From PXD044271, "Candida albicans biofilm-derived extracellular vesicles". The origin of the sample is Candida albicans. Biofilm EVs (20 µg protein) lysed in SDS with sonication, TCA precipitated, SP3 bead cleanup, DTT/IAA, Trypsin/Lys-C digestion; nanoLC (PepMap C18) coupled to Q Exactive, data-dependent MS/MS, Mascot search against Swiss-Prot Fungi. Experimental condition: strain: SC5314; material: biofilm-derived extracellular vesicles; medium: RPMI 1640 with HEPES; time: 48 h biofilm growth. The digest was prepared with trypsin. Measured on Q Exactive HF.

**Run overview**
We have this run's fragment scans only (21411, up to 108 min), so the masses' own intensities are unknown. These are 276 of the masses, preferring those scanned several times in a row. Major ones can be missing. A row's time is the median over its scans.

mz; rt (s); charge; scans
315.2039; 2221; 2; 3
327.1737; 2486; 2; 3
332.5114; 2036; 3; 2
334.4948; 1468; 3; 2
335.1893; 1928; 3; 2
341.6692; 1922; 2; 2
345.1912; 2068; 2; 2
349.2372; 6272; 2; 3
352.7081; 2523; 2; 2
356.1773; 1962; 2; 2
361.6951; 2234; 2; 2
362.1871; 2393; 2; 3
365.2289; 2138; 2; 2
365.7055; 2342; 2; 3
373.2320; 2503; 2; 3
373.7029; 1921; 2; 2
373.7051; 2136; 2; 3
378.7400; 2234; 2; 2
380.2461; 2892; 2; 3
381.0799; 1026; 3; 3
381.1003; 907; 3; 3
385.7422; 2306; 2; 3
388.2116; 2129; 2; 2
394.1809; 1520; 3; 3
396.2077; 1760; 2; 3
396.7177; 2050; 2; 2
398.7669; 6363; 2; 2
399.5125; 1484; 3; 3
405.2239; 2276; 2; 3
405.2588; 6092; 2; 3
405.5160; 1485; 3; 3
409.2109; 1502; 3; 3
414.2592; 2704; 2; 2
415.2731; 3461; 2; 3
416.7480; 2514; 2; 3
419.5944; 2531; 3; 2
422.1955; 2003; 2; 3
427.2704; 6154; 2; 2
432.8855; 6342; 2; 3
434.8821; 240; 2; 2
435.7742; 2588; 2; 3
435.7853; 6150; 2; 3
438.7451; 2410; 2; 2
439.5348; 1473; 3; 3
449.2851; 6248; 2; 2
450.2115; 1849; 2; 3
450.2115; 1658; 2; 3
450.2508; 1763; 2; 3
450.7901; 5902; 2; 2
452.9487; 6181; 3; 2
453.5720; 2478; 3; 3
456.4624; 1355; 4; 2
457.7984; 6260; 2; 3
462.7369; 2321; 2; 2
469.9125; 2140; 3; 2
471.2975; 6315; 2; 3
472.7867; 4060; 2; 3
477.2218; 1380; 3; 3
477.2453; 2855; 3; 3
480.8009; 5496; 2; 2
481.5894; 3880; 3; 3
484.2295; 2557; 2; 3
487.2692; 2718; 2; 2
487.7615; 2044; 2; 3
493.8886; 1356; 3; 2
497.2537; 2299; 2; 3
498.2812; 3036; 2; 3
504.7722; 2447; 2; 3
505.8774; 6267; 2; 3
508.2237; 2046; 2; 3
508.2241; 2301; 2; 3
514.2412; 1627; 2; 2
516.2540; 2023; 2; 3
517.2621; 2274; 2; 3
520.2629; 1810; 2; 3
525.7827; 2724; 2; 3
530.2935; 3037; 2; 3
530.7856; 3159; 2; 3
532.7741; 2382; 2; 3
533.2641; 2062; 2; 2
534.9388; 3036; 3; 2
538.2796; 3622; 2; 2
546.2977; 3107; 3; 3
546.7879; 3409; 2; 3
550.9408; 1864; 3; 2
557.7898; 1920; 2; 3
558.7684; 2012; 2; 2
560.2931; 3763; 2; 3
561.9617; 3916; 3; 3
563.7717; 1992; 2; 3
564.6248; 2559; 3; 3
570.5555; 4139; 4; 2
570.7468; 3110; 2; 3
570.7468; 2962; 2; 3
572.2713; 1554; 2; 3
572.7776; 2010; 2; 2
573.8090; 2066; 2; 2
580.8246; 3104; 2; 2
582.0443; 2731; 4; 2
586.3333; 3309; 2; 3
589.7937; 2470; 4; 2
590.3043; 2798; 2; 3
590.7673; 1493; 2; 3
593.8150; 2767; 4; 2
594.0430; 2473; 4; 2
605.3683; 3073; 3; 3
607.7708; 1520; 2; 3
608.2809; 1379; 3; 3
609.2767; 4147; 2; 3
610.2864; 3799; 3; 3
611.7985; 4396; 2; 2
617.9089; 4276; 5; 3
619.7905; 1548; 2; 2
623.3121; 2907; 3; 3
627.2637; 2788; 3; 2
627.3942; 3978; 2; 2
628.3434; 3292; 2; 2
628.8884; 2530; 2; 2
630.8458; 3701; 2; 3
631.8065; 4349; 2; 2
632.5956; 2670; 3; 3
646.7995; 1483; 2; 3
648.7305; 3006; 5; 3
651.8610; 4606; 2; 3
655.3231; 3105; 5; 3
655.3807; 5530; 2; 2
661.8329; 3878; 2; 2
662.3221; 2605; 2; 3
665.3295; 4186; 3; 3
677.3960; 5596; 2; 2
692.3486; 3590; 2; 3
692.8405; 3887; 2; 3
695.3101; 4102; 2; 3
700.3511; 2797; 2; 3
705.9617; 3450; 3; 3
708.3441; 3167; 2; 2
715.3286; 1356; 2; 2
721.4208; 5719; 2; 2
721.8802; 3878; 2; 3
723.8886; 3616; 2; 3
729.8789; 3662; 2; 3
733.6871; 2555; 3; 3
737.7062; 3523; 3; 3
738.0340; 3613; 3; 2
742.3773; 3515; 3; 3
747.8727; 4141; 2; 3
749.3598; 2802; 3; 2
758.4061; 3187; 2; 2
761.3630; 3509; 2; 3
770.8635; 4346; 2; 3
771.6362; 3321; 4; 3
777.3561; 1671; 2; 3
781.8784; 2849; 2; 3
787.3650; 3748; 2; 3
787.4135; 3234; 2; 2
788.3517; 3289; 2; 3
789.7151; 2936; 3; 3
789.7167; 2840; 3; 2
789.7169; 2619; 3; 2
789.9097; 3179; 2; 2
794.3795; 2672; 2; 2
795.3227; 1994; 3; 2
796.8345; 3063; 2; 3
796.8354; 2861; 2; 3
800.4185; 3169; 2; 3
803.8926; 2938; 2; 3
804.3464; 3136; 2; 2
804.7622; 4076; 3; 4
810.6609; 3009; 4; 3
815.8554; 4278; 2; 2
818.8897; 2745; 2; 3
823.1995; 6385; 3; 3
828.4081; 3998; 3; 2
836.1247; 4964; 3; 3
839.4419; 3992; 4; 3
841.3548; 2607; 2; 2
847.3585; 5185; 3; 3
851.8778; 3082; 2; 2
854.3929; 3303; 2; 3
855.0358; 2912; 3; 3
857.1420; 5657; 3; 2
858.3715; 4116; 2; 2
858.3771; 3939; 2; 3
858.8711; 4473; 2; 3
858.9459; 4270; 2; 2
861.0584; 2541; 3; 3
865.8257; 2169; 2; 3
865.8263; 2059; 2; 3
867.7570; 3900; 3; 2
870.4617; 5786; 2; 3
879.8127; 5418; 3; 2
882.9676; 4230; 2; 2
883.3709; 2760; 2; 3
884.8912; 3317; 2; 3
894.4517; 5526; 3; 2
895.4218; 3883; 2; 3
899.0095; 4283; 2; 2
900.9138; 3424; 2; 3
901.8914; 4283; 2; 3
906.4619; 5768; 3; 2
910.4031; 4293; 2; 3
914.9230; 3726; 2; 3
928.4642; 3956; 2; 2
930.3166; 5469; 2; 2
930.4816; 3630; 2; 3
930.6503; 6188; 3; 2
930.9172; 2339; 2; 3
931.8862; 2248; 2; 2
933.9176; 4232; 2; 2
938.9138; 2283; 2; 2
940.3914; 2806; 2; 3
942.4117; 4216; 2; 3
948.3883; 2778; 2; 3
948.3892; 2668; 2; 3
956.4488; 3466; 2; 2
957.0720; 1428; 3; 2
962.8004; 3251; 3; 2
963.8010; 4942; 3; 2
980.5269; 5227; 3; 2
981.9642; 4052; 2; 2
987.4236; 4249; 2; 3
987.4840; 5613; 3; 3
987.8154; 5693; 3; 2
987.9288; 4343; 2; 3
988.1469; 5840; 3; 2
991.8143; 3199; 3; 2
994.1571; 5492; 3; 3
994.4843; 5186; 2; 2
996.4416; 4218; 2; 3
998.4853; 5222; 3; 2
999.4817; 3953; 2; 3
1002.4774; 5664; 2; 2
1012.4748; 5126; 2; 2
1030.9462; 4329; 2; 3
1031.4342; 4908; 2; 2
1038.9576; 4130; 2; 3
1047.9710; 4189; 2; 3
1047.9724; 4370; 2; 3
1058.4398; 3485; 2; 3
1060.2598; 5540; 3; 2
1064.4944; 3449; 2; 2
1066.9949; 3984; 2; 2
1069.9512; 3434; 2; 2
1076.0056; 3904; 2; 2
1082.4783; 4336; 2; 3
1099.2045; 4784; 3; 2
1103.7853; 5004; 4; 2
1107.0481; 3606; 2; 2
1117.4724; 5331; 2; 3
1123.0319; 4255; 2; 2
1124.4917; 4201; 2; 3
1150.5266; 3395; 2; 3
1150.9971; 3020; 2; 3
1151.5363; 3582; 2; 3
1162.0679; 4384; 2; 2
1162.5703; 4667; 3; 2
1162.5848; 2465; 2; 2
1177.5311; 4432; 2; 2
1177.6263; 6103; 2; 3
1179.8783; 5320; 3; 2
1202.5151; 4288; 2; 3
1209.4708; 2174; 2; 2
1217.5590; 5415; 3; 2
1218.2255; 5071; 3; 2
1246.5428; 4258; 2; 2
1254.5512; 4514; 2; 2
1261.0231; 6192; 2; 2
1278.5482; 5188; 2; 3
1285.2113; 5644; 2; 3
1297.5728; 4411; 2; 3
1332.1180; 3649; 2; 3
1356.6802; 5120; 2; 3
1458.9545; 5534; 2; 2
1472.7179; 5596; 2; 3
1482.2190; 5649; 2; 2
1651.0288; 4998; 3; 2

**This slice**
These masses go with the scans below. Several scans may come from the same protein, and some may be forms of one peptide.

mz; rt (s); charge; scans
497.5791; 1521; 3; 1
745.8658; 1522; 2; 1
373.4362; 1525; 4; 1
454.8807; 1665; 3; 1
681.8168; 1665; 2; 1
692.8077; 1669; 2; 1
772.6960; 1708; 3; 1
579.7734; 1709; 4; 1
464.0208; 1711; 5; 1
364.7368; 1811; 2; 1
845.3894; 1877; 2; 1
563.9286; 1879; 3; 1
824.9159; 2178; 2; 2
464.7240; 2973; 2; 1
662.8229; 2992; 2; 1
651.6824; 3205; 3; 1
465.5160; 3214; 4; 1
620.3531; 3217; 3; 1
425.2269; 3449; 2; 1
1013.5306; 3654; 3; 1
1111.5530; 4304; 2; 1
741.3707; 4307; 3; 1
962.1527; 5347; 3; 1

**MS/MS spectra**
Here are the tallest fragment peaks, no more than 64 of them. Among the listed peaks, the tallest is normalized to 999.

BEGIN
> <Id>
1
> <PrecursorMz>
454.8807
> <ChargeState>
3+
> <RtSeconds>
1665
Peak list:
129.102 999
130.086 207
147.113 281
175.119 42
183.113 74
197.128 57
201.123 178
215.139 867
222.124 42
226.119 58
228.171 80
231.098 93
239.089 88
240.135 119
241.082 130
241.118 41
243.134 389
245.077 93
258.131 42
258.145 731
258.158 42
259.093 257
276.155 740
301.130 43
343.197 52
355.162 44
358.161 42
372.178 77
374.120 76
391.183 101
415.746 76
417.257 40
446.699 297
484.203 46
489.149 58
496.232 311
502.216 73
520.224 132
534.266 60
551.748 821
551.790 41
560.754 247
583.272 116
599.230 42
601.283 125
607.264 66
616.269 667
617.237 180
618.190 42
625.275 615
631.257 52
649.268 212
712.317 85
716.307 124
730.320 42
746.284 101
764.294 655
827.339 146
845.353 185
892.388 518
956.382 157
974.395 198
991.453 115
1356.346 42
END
Identified fragments: y_1 +K (147.113); y_2 +E (276.155); y_3 +D (391.183); y_4 +E (520.224); y_5 +E (649.268); y_6 +D (764.294); y_7 +K (892.388); y_7(2+) (446.699); y_8 +V (991.453); y_8(2+) (496.232); y_9(2+) +E (560.754); y_10(2+) +E (625.275); b_2 +LE (243.134); b_3 +E (372.178); y_1-18 (129.102); y_1-17 (130.086); y_2-18 (258.145); y_4-18 (502.216); y_5-18 (631.257); y_6-18 (746.284); y_9-18(2+) (551.748); y_10-18(2+) (616.269); a_2 (215.139); int VK (228.171); int EE-28 (231.098); int EE-18 (241.082); int DE (245.077); int EE (259.093); int VKD (343.197); int EEV (358.161); int DEE (374.120); int DEED (489.149)
Call: LEEVKDEEDEK
Probability correct: 0.99
Not ruled out: none in contention
Source protein: Heat shock protein 90 homolog (HSP90, P46598)

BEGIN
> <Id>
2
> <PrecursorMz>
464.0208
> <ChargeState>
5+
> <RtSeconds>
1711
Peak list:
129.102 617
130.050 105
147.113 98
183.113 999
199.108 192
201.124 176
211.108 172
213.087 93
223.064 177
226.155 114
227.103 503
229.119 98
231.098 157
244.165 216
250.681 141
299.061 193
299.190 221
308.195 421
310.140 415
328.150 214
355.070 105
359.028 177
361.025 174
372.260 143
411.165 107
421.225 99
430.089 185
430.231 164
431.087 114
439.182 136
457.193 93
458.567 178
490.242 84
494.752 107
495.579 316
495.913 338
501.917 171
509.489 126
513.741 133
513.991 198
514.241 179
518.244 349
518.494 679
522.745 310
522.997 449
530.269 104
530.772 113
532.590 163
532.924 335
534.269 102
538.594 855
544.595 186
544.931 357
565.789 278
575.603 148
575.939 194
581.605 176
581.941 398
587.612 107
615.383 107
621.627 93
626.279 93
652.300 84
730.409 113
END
Identified fragments: y_1 +K (147.113); y_2 +P (244.165); y_3 +K (372.260); y_4(2+) +K (250.681); y_5 +D (615.383); y_5(2+) (308.195); y_6 +D (730.409); y_7(2+) +E (430.231); y_8(2+) +E (494.752); y_9(2+) +A (530.269); y_10(2+) +A (565.789); y_12(3+) +DK (458.567); y_14(3+) +EE (544.595); y_15(3+) +E (587.612); b_2 +EV (229.119); y_1-18 (129.102); y_2-18 (226.155); y_5-18(2+) (299.190); y_7-18(2+) (421.225); b_2-18 (211.108); a_2 (201.124); int PET-18 (310.140); int PET (328.150); int PETE (457.193); y_9(2+) 13C (530.772); y_14(3+) 13C (544.931)
Call: EVPETEEEDKAAEEDDKKPK
Probability correct: 0.99
Not ruled out: none in contention
Source protein: Heat shock protein 90 homolog (HSP90, P46598)

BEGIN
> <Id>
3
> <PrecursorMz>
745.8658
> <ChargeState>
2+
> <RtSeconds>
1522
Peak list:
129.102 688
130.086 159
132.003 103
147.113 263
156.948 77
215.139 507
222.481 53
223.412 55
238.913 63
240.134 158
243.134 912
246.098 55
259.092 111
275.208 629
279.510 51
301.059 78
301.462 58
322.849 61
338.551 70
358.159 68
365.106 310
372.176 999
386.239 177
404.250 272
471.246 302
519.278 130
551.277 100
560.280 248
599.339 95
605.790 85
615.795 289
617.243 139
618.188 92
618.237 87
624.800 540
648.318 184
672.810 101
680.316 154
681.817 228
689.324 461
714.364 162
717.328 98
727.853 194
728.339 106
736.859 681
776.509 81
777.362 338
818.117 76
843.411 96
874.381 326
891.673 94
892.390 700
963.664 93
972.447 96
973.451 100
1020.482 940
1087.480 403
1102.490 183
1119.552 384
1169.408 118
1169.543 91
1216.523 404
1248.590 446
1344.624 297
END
Compared with scan 1, the neutral mass is about 128.10 Da heavier. Recurring here: scan 1's b_2, b_3 and y_1. Shifted by that mass: that scan's y_2 to 404.250 (y_3 here), y_3 to 519.278 (y_4 here), y_4 to 648.318 (y_5 here), y_5 to 777.362 (y_6 here), y_6 to 892.390 (y_7 here).
Identified fragments: y_1 +K (147.113); y_2 +K (275.208); y_3 +E (404.250); y_4 +D (519.278); y_5 +E (648.318); y_6 +E (777.362); y_7 +D (892.390); y_8 +K (1020.482); y_9 +V (1119.552); y_9(2+) (560.280); y_10 +E (1248.590); y_10(2+) (624.800); y_11(2+) +E (689.324); b_2 +LE (243.134); b_3 +E (372.176); b_4 +V (471.246); b_5 +K (599.339); b_6 +D (714.364); b_7 +E (843.411); b_8 +E (972.447); b_9 +D (1087.480); b_10 +E (1216.523); b_11 +K (1344.624); b_11(2+) (672.810); y_1-18 (129.102); y_1-17 (130.086); y_3-18 (386.239); y_7-18 (874.381); y_9-18(2+) (551.277); y_10-18(2+) (615.795); y_11-18(2+) (680.316); a_2 (215.139); parent-18(2+) (736.859); int EE (259.092); int EEV (358.159); b_8 13C (973.451)
Call: LEEVKDEEDEKK
Probability correct: 0.99
Not ruled out: none in contention
Source protein: Heat shock protein 90 homolog (HSP90, P46598)

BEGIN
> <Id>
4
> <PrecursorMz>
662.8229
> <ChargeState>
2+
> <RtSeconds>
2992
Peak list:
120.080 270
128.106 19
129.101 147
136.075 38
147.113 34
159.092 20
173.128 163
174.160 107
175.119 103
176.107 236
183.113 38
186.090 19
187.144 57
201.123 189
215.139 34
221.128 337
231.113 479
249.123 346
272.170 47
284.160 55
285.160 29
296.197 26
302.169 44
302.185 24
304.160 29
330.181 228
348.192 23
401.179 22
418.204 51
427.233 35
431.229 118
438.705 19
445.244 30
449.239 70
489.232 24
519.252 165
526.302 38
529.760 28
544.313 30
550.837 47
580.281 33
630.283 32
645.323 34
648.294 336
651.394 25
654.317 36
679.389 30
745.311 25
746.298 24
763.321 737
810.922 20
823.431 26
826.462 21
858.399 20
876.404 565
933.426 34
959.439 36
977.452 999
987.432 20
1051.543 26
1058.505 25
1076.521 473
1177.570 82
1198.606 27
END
Identified fragments: y_1 +R (175.119); y_2 +E (304.160); y_3 +N (418.204); y_4 +T (519.252); y_5 +E (648.294); y_6 +D (763.321); y_7 +L (876.404); y_7(2+) (438.705); y_8 +T (977.452); y_8(2+) (489.232); y_9 +V (1076.521); y_10 +T (1177.570); b_2 +FT (249.123); b_3 +V (348.192); b_4 +T (449.239); y_3-17 (401.179); y_5-18 (630.283); y_6-18 (745.311); y_6-17 (746.298); y_7-18 (858.399); y_8-18 (959.439); y_9-18 (1058.505); y_9-18(2+) (529.760); y_10-18(2+) (580.281); b_2-18 (231.113); b_3-18 (330.181); b_4-18 (431.229); b_5-18 (544.313); a_2 (221.128); int TV-28 (173.128); int TV-18 (183.113); int TL-28 (187.144); int TV (201.123); int TL (215.139); int TVT-18 (284.160); int TVT (302.169); imm. F (120.080)
Call: FTVTLDETNER
Probability correct: 0.99
Not ruled out: none in contention
Source protein: Heat shock protein 90 homolog (HSP90, P46598)

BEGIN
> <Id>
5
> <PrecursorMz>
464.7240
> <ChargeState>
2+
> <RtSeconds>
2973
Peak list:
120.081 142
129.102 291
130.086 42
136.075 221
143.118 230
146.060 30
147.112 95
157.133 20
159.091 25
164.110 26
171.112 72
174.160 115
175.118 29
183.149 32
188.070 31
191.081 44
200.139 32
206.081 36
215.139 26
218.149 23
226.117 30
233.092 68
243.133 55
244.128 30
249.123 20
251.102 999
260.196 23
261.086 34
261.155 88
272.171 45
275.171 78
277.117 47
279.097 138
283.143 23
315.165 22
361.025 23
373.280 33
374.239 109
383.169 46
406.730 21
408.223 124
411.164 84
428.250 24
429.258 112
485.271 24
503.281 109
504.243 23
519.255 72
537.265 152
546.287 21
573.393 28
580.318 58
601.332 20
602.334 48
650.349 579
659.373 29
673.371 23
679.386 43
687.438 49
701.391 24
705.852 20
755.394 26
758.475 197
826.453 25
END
Identified fragments: y_1 +K (147.112); y_2 +A (218.149); y_3 +G (275.171); y_4 +V (374.239); y_5 +E (503.281); y_6 +F (650.349); b_2 +DY (279.097); y_1-18 (129.102); y_1-17 (130.086); y_2-18 (200.139); y_5-18 (485.271); b_2-18 (261.086); a_2 (251.102); int FE-28 (249.123); int FE (277.117); imm. F (120.081); imm. Y (136.075)
Call: DYFEVGAK
Probability correct: 0.99
Not ruled out: none in contention
Source protein: Protein GVP36 (CAALFM_C111120CA, Q59WJ7)

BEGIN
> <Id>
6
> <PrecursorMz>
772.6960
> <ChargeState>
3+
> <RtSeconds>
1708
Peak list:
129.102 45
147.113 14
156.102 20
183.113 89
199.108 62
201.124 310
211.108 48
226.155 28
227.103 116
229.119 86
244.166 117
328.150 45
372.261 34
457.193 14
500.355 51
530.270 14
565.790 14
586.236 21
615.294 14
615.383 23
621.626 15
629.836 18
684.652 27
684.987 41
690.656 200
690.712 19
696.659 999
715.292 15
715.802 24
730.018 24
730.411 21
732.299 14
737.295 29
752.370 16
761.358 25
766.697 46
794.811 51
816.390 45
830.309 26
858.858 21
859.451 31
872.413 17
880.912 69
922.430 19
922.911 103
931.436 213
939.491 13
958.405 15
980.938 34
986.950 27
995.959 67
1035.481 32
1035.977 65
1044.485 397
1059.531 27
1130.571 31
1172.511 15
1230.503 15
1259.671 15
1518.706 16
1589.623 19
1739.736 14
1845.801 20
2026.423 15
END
Same neutral mass as scan 2, in a different charge state and at about the same time. The peaks in common include scan 2's b_2, y_1, y_2, y_3, y_5, y_6, y_9(2+) and y_10(2+).
Identified fragments: y_1 +K (147.113); y_2 +P (244.166); y_3 +K (372.261); y_4 +K (500.355); y_5 +D (615.383); y_6 +D (730.411); y_7 +E (859.451); y_9 +AE (1059.531); y_9(2+) (530.270); y_10 +A (1130.571); y_10(2+) (565.790); y_11(2+) +K (629.836); y_14(2+) +EED (816.390); y_15(2+) +E (880.912); y_16(2+) +T (931.436); y_17(2+) +E (995.959); y_18(2+) +P (1044.485); y_18(3+) (696.659); b_2 +EV (229.119); y_1-18 (129.102); y_2-18 (226.155); y_16-18(2+) (922.430); y_17-18(2+) (986.950); y_18-18(2+) (1035.481); y_18-17(2+) (1035.977); b_2-18 (211.108); a_2 (201.124); parent-18(3+) (766.697); int PE-28 (199.108); int PE (227.103); int PET (328.150); int PETE (457.193); int PETEE (586.236)
Call: EVPETEEEDKAAEEDDKKPK
Probability correct: 0.99
Not ruled out: none in contention
Source protein: Heat shock protein 90 homolog (HSP90, P46598)

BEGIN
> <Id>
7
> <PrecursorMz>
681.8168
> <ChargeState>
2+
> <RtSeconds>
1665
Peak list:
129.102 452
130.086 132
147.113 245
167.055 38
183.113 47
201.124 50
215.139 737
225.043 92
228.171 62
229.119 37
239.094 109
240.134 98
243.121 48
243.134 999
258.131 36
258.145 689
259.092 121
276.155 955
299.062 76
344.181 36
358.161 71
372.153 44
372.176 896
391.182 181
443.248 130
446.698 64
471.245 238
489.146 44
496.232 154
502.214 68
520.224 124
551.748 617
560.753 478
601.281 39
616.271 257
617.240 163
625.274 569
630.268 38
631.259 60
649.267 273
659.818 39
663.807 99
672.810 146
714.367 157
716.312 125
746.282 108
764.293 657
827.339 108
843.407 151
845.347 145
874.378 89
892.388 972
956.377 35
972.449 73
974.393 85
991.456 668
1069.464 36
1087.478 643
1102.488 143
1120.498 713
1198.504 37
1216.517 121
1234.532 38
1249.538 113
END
Same neutral mass as scan 1, in a different charge state and at about the same time. Recurring here: that scan's y_5, y_6, y_7, y_7(2+), y_8, y_8(2+), y_9(2+) and y_10(2+).
Identified fragments: y_1 +K (147.113); y_2 +E (276.155); y_3 +D (391.182); y_4 +E (520.224); y_5 +E (649.267); y_6 +D (764.293); y_7 +K (892.388); y_7(2+) (446.698); y_8 +V (991.456); y_8(2+) (496.232); y_9 +E (1120.498); y_9(2+) (560.753); y_10 +E (1249.538); y_10(2+) (625.274); b_2 +LE (243.134); b_3 +E (372.176); b_4 +V (471.245); b_6 +KD (714.367); b_7 +E (843.407); b_8 +E (972.449); b_9 +D (1087.478); b_10 +E (1216.517); y_1-18 (129.102); y_1-17 (130.086); y_2-18 (258.145); y_4-18 (502.214); y_5-18 (631.259); y_6-18 (746.282); y_7-18 (874.378); y_9-18 (1102.488); y_9-18(2+) (551.748); y_10-18(2+) (616.271); b_9-18 (1069.464); b_10-18 (1198.504); a_2 (215.139); a_3 (344.181); a_4 (443.248); parent-18(2+) (672.810); int EV-28 (201.124); int VK (228.171); int EV (229.119); int EE (259.092); int EEV (358.161); int DEED (489.146)
Call: LEEVKDEEDEK
Probability correct: 0.99
Not ruled out: none in contention
Source protein: Heat shock protein 90 homolog (HSP90, P46598)

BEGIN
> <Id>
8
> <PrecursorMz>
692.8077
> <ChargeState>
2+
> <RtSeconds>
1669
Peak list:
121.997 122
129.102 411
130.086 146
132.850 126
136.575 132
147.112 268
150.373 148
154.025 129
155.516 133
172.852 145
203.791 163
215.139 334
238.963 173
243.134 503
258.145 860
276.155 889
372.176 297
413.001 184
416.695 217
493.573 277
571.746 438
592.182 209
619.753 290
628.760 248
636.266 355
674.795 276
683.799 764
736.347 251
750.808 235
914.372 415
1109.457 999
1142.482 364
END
Against scan 1, the neutral mass is about 21.98 Da heavier. Shared peaks include scan 1's b_2, b_3, y_1 and y_2. Moved by the same mass, divided by the ion's charge: that scan's y_7 to 914.372, y_9(2+) to 571.746, y_10(2+) to 636.266.
Identified fragments: y_1 +K (147.112); y_2 +E (276.155); y_7 (914.372); y_9 +EV (1142.482); y_9(2+) (571.746); y_10(2+) +E (636.266); b_2 +LE (243.134); b_3 +E (372.176); b_6 +VKD[+21.9819] (736.347); b_9 +EED (1109.457); b_10(2+) +E (619.753); y_1-18 (129.102); y_1-17 (130.086); y_2-18 (258.145); a_2 (215.139); parent-18(2+) (683.799)
Call: LEEVKDEEDEK with a sodium ion in place of a proton (+21.982 Da); the site is not settled
Probability correct: 0.90
Not ruled out: none in contention
Source protein: Heat shock protein 90 homolog (HSP90, P46598)

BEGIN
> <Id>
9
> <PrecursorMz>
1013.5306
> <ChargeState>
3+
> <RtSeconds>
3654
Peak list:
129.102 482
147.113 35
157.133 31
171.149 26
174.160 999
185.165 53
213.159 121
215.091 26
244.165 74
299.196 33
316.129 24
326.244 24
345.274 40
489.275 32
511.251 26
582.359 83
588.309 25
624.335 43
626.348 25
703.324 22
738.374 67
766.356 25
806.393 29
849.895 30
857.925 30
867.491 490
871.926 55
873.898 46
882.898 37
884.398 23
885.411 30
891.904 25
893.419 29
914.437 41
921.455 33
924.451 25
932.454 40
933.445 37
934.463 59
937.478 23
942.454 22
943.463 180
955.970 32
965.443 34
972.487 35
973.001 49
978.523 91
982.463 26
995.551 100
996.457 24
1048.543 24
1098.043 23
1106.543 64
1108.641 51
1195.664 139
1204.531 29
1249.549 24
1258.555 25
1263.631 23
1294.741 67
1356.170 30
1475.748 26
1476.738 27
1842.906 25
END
Identified fragments: y_1 +K (147.113); y_2 +P (244.165); y_5 +PQL (582.359); y_8 +PTS (867.491); y_9 +Q (995.551); y_10 +I (1108.641); y_11 +S (1195.664); y_12 +V (1294.741); y_24(2+) (1263.631); y_26(2+) +GQ (1356.170); b_2 +VL (213.159); b_3 +L (326.244); b_6 +GQD (626.348); b_17(2+) (871.926); b_18(2+) +V (921.455); y_1-18 (129.102); y_9-17 (978.523); y_9-18(2+) (489.275); b_19-18(2+) (955.970); a_2 (185.165); int PTSPQ (511.251); int PTSPQL (624.335)
Call: VLLGQDVDAESKDESGVVSIQPTSPQLPK isolated at M+2
Probability correct: 0.90
Not ruled out: none in contention
Source protein: Protein GVP36 (CAALFM_C111120CA, Q59WJ7)

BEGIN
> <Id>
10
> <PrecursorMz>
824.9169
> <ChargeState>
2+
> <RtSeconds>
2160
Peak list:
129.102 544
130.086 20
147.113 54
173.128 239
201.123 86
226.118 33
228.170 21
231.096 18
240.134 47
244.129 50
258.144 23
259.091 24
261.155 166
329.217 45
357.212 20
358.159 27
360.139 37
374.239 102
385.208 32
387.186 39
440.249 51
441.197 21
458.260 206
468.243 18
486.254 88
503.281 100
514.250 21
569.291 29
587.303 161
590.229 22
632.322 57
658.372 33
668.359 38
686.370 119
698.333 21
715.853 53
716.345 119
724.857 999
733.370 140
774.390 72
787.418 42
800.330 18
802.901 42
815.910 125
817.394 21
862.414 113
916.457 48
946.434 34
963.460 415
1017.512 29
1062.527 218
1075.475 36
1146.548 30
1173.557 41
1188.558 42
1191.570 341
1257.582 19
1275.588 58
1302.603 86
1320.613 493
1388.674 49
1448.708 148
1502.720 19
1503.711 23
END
Identified fragments: y_1 +K (147.113); y_2 +N (261.155); y_3 +L (374.239); y_4 +E (503.281); y_5 +E (632.322); y_6 +T (733.370); y_7 +E (862.414); y_8 +T (963.460); y_9 +V (1062.527); y_10 +E (1191.570); y_11 +E (1320.613); y_12 +K (1448.708); y_12(2+) (724.857); y_13(2+) +V (774.390); b_2 +TV (201.123); b_3 +K (329.217); b_4 +E (458.260); b_5 +E (587.303); b_6 +V (686.370); b_7 +T (787.418); b_8 +E (916.457); b_9 +T (1017.512); b_10 +E (1146.548); b_11 +E (1275.588); b_12 +L (1388.674); b_13 +N (1502.720); y_1-18 (129.102); y_1-17 (130.086); y_2-17 (244.129); y_3-17 (357.212); y_4-17 (486.254); y_6-17 (716.345); y_8-17 (946.434); y_10-18 (1173.557); y_11-18 (1302.603); y_12-18(2+) (715.853); b_4-18 (440.249); b_5-18 (569.291); b_6-18 (668.359); b_7-18(2+) (385.208); b_11-18 (1257.582); a_2 (173.128); a_6 (658.372); parent-18(2+) (815.910); int VK (228.170); int TE (231.096); int KE-18 (240.134); int KE (258.144); int EE (259.091); int EEV (358.159); int ETE (360.139); int KEE (387.186); b_13 13C (1503.711)
Call: TVKEEVTETEELNK
Probability correct: 0.99
Not ruled out: none in contention
Source protein: Heat shock protein 90 homolog (HSP90, P46598)

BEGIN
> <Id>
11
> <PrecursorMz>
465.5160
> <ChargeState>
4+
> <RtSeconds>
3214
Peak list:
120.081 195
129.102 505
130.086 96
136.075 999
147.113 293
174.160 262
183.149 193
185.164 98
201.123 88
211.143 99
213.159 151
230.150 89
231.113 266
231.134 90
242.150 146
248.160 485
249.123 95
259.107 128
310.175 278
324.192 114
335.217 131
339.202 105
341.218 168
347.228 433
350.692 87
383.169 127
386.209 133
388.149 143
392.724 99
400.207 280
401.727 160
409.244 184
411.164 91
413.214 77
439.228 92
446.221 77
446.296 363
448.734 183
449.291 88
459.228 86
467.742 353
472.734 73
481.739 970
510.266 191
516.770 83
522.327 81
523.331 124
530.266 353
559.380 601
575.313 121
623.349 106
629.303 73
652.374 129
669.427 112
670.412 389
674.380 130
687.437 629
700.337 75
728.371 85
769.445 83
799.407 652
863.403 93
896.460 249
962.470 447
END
Identified fragments: y_1 +K (147.113); y_2 +T (248.160); y_3 +V (347.228); y_4 +V (446.296); y_5 +L (559.380); y_6 +Q (687.437); y_8(2+) +PI (449.291); b_5 (629.303); b_6 +V (728.371); b_7 +A (799.407); b_7(2+) (400.207); b_8 +Y (962.470); b_8(2+) (481.739); b_9(2+) +P (530.266); y_1-18 (129.102); y_1-17 (130.086); y_2-18 (230.150); y_2-17 (231.134); y_6-18 (669.427); y_6-17 (670.412); y_6-18(2+) (335.217); b_8-18(2+) (472.734); int PI-28 (183.149); int LV-28 (185.164); int VT (201.123); int PI (211.143); int LV (213.159); int IQ (242.150); int PIQ (339.202); int QLV (341.218); imm. F (120.081); imm. Y (136.075)
Call: KHSEFVAYPIQLVVTK
Probability correct: 0.99
Not ruled out: none in contention
Source protein: Heat shock protein 90 homolog (HSP90, P46598)

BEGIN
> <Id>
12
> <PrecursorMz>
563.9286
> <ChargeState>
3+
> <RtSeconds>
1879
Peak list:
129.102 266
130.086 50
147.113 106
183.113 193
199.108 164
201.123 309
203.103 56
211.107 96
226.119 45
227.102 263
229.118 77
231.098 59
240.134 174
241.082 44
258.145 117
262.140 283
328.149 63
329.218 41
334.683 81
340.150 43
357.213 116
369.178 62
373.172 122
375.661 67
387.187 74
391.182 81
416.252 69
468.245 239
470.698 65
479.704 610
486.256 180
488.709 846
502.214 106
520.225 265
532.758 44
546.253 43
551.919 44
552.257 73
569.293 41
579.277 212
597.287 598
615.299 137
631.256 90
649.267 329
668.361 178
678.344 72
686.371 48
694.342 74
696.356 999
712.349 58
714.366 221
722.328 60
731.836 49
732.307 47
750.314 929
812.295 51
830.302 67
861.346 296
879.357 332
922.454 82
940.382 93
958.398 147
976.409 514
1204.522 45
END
Identified fragments: y_1 +K (147.113); y_2 +D (262.140); y_3 +E (391.182); y_4 +E (520.225); y_5 +E (649.267); y_6 +T (750.314); y_6(2+) (375.661); y_7 +E (879.357); y_8 +P (976.409); y_8(2+) (488.709); y_10 +EV (1204.522); b_2 +EV (229.118); b_4 +EK (486.256); b_5 +E (615.299); b_6 +V (714.366); y_1-18 (129.102); y_1-17 (130.086); y_3-18 (373.172); y_4-18 (502.214); y_5-18 (631.256); y_6-18 (732.307); y_7-18 (861.346); y_8-18 (958.398); y_8-18(2+) (479.704); y_12-18(2+) (722.328); b_2-18 (211.107); b_3-18 (340.150); b_4-18 (468.245); b_5-18 (597.287); b_6-18 (696.356); b_8-18 (922.454); a_2 (201.123); a_6 (686.371); int PE-28 (199.108); int ET-28 (203.103); int PE (227.102); int ET (231.098); int EK-18 (240.134); int EK (258.145); int PET (328.149); int VEK (357.213); int EKE-18 (369.178); int EKE (387.187)
Call: EVEKEVPETEEEDK
Probability correct: 0.99
Not ruled out: none in contention
Source protein: Heat shock protein 90 homolog (HSP90, P46598)

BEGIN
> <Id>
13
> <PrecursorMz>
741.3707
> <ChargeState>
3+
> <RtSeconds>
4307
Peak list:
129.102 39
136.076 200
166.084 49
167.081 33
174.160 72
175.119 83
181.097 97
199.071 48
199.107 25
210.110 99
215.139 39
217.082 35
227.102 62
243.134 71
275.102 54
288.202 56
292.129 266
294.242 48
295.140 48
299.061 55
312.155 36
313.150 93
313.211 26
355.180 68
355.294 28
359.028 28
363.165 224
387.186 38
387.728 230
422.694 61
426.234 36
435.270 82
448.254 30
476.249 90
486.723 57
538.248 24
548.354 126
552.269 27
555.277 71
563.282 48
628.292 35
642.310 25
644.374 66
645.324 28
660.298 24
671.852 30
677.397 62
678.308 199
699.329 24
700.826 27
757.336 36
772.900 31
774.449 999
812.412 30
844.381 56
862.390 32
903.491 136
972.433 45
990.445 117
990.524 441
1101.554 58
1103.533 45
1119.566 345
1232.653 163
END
Identified fragments: y_1 +R (175.119); y_2 +I (288.202); y_3 +F (435.270); y_4 +L (548.354); y_5 +E (677.397); y_6 +P (774.449); y_6(2+) (387.728); y_7 +E (903.491); y_8 +S (990.524); y_9 +E (1119.566); y_10 +L (1232.653); y_13(2+) +PSQ (772.900); b_2 +YQ (292.129); b_3 +A (363.165); b_4 +L (476.249); b_5 +S (563.282); b_6 +D (678.308); b_8 +PS (862.390); b_9 +Q (990.445); b_10 +L (1103.533); y_9-18 (1101.554); y_11-18(2+) (671.852); b_2-17 (275.102); b_6-18 (660.298); b_8-18 (844.381); b_9-18 (972.433); a_4 (448.254); int ES-18 (199.071); int EP-28 (199.107); int LE-28 (215.139); int ES (217.082); int EP (227.102); int LE (243.134); int PSQ-18 (295.140); int PSQ (313.150); int ALSD (387.186); int PSQL (426.234); int PSQLE (555.277); int PSQLES (642.310); imm. Y (136.076)
Call: YQALSDPSQLESEPELFIR
Probability correct: 0.99
Not ruled out: none in contention
Source protein: Heat shock protein 90 homolog (HSP90, P46598)

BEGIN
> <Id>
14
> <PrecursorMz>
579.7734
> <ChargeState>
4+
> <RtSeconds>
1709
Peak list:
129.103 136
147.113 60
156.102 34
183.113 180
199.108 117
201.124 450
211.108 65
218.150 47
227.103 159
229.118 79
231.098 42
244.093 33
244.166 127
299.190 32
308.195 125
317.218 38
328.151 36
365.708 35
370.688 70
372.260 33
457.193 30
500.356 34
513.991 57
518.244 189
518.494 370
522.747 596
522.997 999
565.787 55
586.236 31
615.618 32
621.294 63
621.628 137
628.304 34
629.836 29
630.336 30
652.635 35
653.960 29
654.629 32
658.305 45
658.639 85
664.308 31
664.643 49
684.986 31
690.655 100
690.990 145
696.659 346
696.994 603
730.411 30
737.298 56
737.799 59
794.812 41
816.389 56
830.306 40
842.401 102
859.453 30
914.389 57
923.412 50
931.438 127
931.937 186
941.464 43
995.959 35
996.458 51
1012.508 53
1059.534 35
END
Same neutral mass as scan 6, at another charge and at about the same time. The peaks in common include scan 6's y_7, y_9, y_10(2+), y_11(2+), y_14(2+), y_16(2+), y_17(2+) and y_18(3+).
Identified fragments: y_1 +K (147.113); y_2 +P (244.166); y_3 +K (372.260); y_4 +K (500.356); y_5(2+) +D (308.195); y_6 +D (730.411); y_6(2+) (365.708); y_7 +E (859.453); y_9 +AE (1059.534); y_10(2+) +A (565.787); y_11(2+) +K (629.836); y_14(2+) +EED (816.389); y_16(2+) +TE (931.438); y_16(3+) (621.294); y_17(2+) +E (995.959); y_17(3+) (664.308); y_18(3+) +P (696.659); y_18(4+) (522.747); b_2 +EV (229.118); y_1-18 (129.103); y_5-18(2+) (299.190); b_2-18 (211.108); a_2 (201.124); int PET (328.151); int PETE (457.193); int PETEE (586.236); y_18(4+) 13C (522.997); y_16(3+) 13C (621.628); y_11(2+) 13C (630.336); y_17(3+) 13C (664.643); y_18(3+) 13C (696.994); y_16(2+) 13C (931.937); y_17(2+) 13C (996.458)
Call: EVPETEEEDKAAEEDDKKPK
Probability correct: 0.99
Not ruled out: none in contention
Source protein: Heat shock protein 90 homolog (HSP90, P46598)

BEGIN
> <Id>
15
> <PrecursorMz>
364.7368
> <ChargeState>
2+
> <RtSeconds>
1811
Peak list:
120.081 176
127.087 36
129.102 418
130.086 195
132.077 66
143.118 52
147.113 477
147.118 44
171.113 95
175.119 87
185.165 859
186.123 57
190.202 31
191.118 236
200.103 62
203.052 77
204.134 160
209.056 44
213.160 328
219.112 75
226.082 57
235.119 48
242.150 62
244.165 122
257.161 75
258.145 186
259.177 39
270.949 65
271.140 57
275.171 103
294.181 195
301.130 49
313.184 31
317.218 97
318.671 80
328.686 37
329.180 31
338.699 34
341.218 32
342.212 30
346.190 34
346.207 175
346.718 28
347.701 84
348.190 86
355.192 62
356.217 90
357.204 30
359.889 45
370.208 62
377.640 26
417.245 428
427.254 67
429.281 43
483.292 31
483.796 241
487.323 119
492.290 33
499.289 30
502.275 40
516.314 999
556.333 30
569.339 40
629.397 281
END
Identified fragments: y_1 +K (147.113); y_2 +Q (275.171); y_3 +A (346.207); y_4 +A (417.245); y_5 +V (516.314); y_6 +L (629.397); b_2 +VL (213.160); y_1-18 (129.102); y_1-17 (130.086); y_2-18 (257.161); y_2-17 (258.145); y_3-17 (329.180); y_5-17 (499.289); a_2 (185.165); int VA-28 (143.118); int VA (171.113); int AQ (200.103); int VAA (242.150); int AAQ (271.140); int VAAQ (370.208)
Call: VLVAAQK
Probability correct: 0.99
Not ruled out: none in contention
Source protein: Protein GVP36 (CAALFM_C111120CA, Q59WJ7)

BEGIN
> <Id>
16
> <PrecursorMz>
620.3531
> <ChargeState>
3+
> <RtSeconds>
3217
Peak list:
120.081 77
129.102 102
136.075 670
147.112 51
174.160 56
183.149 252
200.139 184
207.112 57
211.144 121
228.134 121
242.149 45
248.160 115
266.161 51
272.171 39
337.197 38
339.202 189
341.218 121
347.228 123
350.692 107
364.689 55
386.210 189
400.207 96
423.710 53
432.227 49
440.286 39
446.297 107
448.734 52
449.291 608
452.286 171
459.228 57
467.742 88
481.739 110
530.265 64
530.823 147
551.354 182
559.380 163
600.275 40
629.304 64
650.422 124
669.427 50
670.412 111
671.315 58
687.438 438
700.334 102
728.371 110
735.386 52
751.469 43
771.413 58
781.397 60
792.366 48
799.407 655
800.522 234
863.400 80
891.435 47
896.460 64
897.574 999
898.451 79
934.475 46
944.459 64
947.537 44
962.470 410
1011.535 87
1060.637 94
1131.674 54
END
Same neutral mass as scan 11, at another charge and at about the same time. The peaks in common include scan 11's b_9(2+), y_1, y_2, y_3, y_4, y_5, y_6 and y_8(2+).
Identified fragments: y_1 +K (147.112); y_2 +T (248.160); y_3 +V (347.228); y_4 +V (446.297); y_5 +L (559.380); y_6 +Q (687.438); y_7 +I (800.522); y_8 +P (897.574); y_8(2+) (449.291); y_9 +Y (1060.637); y_9(2+) (530.823); y_10 +A (1131.674); b_2 +KH (266.161); b_5 +SEF (629.304); b_6 +V (728.371); b_6(2+) (364.689); b_7 +A (799.407); b_7(2+) (400.207); b_8 +Y (962.470); b_8(2+) (481.739); b_9(2+) +P (530.265); y_1-18 (129.102); y_6-18 (669.427); y_6-17 (670.412); y_8-18(2+) (440.286); b_7-18 (781.397); b_8-18 (944.459); a_7 (771.413); a_8 (934.475); int PI-28 (183.149); int PI (211.144); int IQ (242.149); int PIQ (339.202); int QLV (341.218); int PIQL (452.286); int PIQLV (551.354); int PIQLVV (650.422); imm. F (120.081); imm. Y (136.075)
Call: KHSEFVAYPIQLVVTK
Probability correct: 0.99
Not ruled out: none in contention
Source protein: Heat shock protein 90 homolog (HSP90, P46598)

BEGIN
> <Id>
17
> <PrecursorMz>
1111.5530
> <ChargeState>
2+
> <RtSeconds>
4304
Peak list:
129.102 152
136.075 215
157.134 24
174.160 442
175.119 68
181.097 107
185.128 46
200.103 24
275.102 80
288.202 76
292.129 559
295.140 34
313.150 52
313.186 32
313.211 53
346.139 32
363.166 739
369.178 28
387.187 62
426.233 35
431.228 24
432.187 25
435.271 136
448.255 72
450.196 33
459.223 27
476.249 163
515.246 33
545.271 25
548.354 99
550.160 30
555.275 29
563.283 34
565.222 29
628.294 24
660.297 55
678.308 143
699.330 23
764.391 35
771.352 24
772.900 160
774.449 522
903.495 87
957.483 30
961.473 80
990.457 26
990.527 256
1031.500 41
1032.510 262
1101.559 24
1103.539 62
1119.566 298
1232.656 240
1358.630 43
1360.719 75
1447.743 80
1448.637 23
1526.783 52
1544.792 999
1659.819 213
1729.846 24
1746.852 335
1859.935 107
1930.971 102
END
Same neutral mass as scan 13, in a different charge state and at about the same time. Shared peaks include scan 13's y_3, y_4, y_6, y_7, y_8, y_9, y_10 and y_13(2+).
Identified fragments: y_1 +R (175.119); y_2 +I (288.202); y_3 +F (435.271); y_4 +L (548.354); y_6 +PE (774.449); y_7 +E (903.495); y_8 +S (990.527); y_9 +E (1119.566); y_10 +L (1232.656); y_11 +Q (1360.719); y_12 +S (1447.743); y_13 +P (1544.792); y_13(2+) (772.900); y_14 +D (1659.819); y_15 +S (1746.852); y_16 +L (1859.935); y_17 +A (1930.971); b_2 +YQ (292.129); b_3 +A (363.166); b_4 +L (476.249); b_5 +S (563.283); b_6 +D (678.308); b_9 +PSQ (990.457); b_10 +L (1103.539); y_9-18 (1101.559); y_13-18 (1526.783); y_13-17(2+) (764.391); y_17-17(2+) (957.483); b_2-17 (275.102); b_3-17 (346.139); b_4-17 (459.223); b_5-18 (545.271); b_6-18 (660.297); a_4 (448.255); int AL-28 (157.134); int AL (185.128); int QA (200.103); int PSQ-18 (295.140); int PSQ (313.150); int QAL (313.186); int ALSD (387.187); int PSQL (426.233); int PSQLE (555.275); imm. Y (136.075)
Call: YQALSDPSQLESEPELFIR
Probability correct: 0.99
Not ruled out: none in contention
Source protein: Heat shock protein 90 homolog (HSP90, P46598)

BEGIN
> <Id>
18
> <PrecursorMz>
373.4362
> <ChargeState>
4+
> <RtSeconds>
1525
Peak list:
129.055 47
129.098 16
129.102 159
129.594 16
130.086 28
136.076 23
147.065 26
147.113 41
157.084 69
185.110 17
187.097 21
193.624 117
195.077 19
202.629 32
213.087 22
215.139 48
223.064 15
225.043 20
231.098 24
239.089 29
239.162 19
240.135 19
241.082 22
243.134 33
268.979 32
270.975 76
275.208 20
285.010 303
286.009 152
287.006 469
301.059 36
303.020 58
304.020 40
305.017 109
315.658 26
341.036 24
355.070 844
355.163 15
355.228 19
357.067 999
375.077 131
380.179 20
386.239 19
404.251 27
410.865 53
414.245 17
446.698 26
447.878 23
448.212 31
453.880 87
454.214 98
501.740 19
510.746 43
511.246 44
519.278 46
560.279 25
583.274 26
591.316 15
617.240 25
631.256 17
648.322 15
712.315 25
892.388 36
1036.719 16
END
Same neutral mass as scan 3, in a different charge state and at about the same time. Recurring here: that scan's b_2, y_1, y_2, y_3, y_4, y_5, y_7 and y_9(2+).
Identified fragments: y_1 +K (147.113); y_2 +K (275.208); y_3 +E (404.251); y_3(2+) (202.629); y_4 +D (519.278); y_5 +E (648.322); y_7 +DE (892.388); y_7(2+) (446.698); y_8(2+) +K (510.746); y_9(2+) +V (560.279); b_2 +LE (243.134); y_1-18 (129.102); y_1-17 (130.086); y_2-17(2+) (129.594); y_3-18 (386.239); y_3-18(2+) (193.624); y_5-18(2+) (315.658); y_6-18(2+) (380.179); y_8-18(2+) (501.740); a_2 (215.139); y_8(2+) 13C (511.246)
Call: LEEVKDEEDEKK
Probability correct: 0.90
Not ruled out: none in contention
Source protein: Heat shock protein 90 homolog (HSP90, P46598)

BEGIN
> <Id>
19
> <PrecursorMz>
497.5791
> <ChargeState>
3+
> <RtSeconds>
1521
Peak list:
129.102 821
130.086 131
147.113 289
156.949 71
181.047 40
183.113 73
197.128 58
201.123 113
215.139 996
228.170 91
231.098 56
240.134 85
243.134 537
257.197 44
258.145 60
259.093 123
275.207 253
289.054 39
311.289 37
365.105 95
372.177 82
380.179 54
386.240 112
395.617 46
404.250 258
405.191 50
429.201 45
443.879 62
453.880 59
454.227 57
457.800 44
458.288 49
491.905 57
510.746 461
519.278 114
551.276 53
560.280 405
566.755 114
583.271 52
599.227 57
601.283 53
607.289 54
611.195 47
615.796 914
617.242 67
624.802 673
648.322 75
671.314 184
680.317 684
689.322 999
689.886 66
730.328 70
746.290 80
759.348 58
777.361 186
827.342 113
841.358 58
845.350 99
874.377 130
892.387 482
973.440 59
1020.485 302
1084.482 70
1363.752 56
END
The same neutral mass as scan 18, at another charge and at about the same time. Shared peaks include that scan's y_1, y_2, y_3, y_4, y_5, y_7, y_8(2+) and y_9(2+).
Identified fragments: y_1 +K (147.113); y_2 +K (275.207); y_3 +E (404.250); y_4 +D (519.278); y_5 +E (648.322); y_6 +E (777.361); y_7 +D (892.387); y_8 +K (1020.485); y_8(2+) (510.746); y_9(2+) +V (560.280); y_10(2+) +E (624.802); y_11(2+) +E (689.322); b_2 +LE (243.134); b_3 +E (372.177); y_1-18 (129.102); y_1-17 (130.086); y_2-18 (257.197); y_3-18 (386.240); y_6-18 (759.348); y_6-18(2+) (380.179); y_7-18 (874.377); y_9-18(2+) (551.276); y_10-18(2+) (615.796); y_11-18(2+) (680.317); a_2 (215.139); parent-17(3+) (491.905); int VK (228.170); int EE-28 (231.098); int EK-18 (240.134); int EK (258.145); int EE (259.093)
Call: LEEVKDEEDEKK
Probability correct: 0.99
Not ruled out: none in contention
Source protein: Heat shock protein 90 homolog (HSP90, P46598)

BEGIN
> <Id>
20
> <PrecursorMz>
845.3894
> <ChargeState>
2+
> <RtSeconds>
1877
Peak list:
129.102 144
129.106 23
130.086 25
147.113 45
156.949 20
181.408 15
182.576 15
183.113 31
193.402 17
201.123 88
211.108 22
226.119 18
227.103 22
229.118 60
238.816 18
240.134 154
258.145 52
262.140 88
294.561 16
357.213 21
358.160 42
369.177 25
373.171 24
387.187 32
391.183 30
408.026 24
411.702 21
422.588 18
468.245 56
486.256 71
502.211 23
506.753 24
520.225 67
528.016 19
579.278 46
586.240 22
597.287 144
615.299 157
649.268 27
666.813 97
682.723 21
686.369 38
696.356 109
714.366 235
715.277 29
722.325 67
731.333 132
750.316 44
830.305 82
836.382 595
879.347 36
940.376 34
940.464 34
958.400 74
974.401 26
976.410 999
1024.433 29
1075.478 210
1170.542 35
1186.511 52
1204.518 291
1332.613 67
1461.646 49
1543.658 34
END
Same neutral mass as scan 12, in a different charge state and at about the same time. The peaks in common include scan 12's y_1, y_2, y_3, y_4, y_5, y_6, y_8 and y_10.
Identified fragments: y_1 +K (147.113); y_2 +D (262.140); y_3 +E (391.183); y_4 +E (520.225); y_5 +E (649.268); y_6 +T (750.316); y_8 +PE (976.410); y_9 +V (1075.478); y_10 +E (1204.518); y_11 +K (1332.613); y_11(2+) (666.813); y_12 +E (1461.646); y_12(2+) (731.333); b_2 +EV (229.118); b_3 +E (358.160); b_4 +K (486.256); b_5 +E (615.299); b_6 +V (714.366); b_8 +PE (940.464); b_10 +TE (1170.542); b_13 +EED (1543.658); y_1-18 (129.102); y_1-17 (130.086); y_3-18 (373.171); y_4-18 (502.211); y_8-18 (958.400); y_10-18 (1186.511); y_12-18(2+) (722.325); b_2-18 (211.108); b_4-18 (468.245); b_5-18 (597.287); b_6-18 (696.356); a_2 (201.123); a_6 (686.369); parent-18(2+) (836.382); int PE (227.103); int EK-18 (240.134); int EK (258.145); int VEK (357.213); int EKE-18 (369.177); int EKE (387.187); int PETEEE (715.277)
Call: EVEKEVPETEEEDK
Probability correct: 0.99
Not ruled out: none in contention
Source protein: Heat shock protein 90 homolog (HSP90, P46598)

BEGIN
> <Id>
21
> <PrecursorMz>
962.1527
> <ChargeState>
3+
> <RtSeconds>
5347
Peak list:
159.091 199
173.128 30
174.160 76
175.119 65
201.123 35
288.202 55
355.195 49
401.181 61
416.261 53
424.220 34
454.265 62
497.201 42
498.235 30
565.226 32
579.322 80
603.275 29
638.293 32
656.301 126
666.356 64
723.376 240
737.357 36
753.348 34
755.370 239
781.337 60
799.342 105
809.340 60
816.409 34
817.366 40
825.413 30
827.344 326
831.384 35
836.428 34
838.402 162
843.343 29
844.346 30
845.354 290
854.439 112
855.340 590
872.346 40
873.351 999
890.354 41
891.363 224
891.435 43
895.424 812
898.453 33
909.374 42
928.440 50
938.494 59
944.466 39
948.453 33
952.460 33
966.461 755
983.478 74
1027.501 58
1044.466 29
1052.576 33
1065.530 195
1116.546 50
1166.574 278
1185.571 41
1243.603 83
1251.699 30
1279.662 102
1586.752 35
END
Identified fragments: y_7 (825.413); y_8 +I (938.494); y_11 +SLI (1251.699); b_9 (1044.466); a_2 (201.123)
Call: VETHEFTAEISQLM[+15.9949]SLIINTVYSNK isolated at M+1
Probability correct: 0.50
Not ruled out: none in contention
Source protein: Heat shock protein 90 homolog (HSP90, P46598), if the peptide is right

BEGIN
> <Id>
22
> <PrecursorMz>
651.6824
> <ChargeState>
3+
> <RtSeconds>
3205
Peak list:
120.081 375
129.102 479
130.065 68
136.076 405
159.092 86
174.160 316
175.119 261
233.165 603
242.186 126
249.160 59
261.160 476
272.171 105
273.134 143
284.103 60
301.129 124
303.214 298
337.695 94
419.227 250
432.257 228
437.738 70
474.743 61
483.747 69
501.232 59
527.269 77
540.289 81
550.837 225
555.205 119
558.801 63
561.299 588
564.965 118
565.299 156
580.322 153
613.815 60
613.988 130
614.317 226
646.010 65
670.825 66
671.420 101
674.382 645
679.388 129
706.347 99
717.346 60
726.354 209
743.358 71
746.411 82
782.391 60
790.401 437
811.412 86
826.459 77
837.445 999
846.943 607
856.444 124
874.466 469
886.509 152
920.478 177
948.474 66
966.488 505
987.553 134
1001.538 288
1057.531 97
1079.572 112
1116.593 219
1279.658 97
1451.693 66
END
Identified fragments: y_1 +R (175.119); y_2 +K (303.214); y_3 +E (432.257); y_4 +E (561.299); y_5 +L (674.382); y_5(2+) (337.695); y_6 +Y (837.445); y_6(2+) (419.227); y_7 +E (966.488); y_7(2+) (483.747); y_8 +L (1079.572); y_8(2+) (540.289); y_11 +EDQ (1451.693); y_11(2+) (726.354); y_12(2+) +K (790.401); y_12(3+) (527.269); y_13(2+) +L (846.943); y_13(3+) (564.965); y_14(2+) +F (920.478); y_14(3+) (613.988); b_2 +LF (261.160); b_6 (746.411); b_7 +Q (874.466); b_7(2+) (437.738); b_8 +L (987.553); b_9 +E (1116.593); b_9(2+) (558.801); b_10 +Y (1279.658); y_7-18 (948.474); y_7-18(2+) (474.743); y_11-18(2+) (717.346); a_2 (233.165); parent-17(3+) (646.010); int LK (242.186); int KEDQ (501.232); imm. F (120.081); imm. Y (136.076); y_13(3+) 13C (565.299); y_14(3+) 13C (614.317)
Call: LFLKEDQLEYLEEKR
Probability correct: 0.99
Not ruled out: none in contention
Source protein: Heat shock protein 90 homolog (HSP90, P46598)

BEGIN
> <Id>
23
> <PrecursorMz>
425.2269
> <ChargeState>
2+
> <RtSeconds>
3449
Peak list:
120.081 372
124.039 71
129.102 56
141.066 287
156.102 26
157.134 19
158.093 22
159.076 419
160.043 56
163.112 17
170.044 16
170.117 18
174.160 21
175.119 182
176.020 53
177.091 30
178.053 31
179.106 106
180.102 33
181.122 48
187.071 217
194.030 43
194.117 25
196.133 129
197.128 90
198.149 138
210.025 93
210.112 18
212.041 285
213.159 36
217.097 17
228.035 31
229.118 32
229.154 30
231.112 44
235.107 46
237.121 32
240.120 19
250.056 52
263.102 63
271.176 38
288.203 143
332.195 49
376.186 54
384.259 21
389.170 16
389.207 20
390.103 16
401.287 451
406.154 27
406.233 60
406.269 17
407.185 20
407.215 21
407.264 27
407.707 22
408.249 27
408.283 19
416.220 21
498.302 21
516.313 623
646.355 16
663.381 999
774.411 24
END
Identified fragments: y_1 +R (175.119); y_2 +L (288.203); y_3 +L (401.287); y_4 +D (516.313); y_5 +F (663.381); y_5(2+) (332.195); b_2 +GE (187.071); y_1-17 (158.093); y_2-17 (271.176); y_3-17 (384.259); y_4-18 (498.302); y_5-17 (646.355); y_6-18 (774.411); a_2 (159.076); parent-18(2+) (416.220); int DL (229.118); int FD-28 (235.107); int FD (263.102); int FDL (376.186); imm. F (120.081)
Call: GEFDLLR
Probability correct: 0.85
Not ruled out: none in contention
Source protein: Protein GVP36 (CAALFM_C111120CA, Q59WJ7)

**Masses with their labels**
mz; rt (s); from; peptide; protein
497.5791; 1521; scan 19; LEEVKDEEDEKK; HSP90
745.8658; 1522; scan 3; LEEVKDEEDEKK; HSP90
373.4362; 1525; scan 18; LEEVKDEEDEKK; HSP90
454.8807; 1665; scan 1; LEEVKDEEDEK; HSP90
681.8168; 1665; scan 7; LEEVKDEEDEK; HSP90
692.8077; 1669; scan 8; LEEVKDEEDEK with a sodium ion in place of a proton (+21.982 Da) (unlocalised); HSP90
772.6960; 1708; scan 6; EVPETEEEDKAAEEDDKKPK; HSP90
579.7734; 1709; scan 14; EVPETEEEDKAAEEDDKKPK; HSP90
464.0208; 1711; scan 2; EVPETEEEDKAAEEDDKKPK; HSP90
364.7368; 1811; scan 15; VLVAAQK; Protein GVP36 (Q59WJ7)
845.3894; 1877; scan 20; EVEKEVPETEEEDK; HSP90
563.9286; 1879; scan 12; EVEKEVPETEEEDK; HSP90
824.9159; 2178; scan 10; TVKEEVTETEELNK; HSP90
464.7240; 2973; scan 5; DYFEVGAK; Protein GVP36 (Q59WJ7)
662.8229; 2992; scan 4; FTVTLDETNER; HSP90
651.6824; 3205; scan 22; LFLKEDQLEYLEEKR; HSP90
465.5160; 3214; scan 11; KHSEFVAYPIQLVVTK; HSP90
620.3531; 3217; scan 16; KHSEFVAYPIQLVVTK; HSP90
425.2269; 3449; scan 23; GEFDLLR; Protein GVP36 (Q59WJ7)
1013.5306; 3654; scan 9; VLLGQDVDAESKDESGVVSIQPTSPQLPK isolated at M+2; Protein GVP36 (Q59WJ7)
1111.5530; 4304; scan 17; YQALSDPSQLESEPELFIR; HSP90
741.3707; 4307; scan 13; YQALSDPSQLESEPELFIR; HSP90
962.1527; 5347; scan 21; VETHEFTAEISQLM[+15.9949]SLIINTVYSNK isolated at M+1 (uncertain); HSP90, if the peptide is right

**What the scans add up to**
- Scans 1, 2, 3, 4, 6, 7, 8, 10, 11, 12, 13, 14, 16, 17, 18, 19, 20 and 22: 9 peptides of Heat shock protein 90 homolog (HSP90, P46598). These scans cover residues 50-68, 159-169, 178-192, 199-250 and 256-269 of its 707 residues. Scan 21 may belong here too.
- Scans 5, 9, 15 and 23: 4 peptides of Protein GVP36 (CAALFM_C111120CA, Q59WJ7). These scans cover residues 146-174, 254-260 and 306-320 of its 342 residues.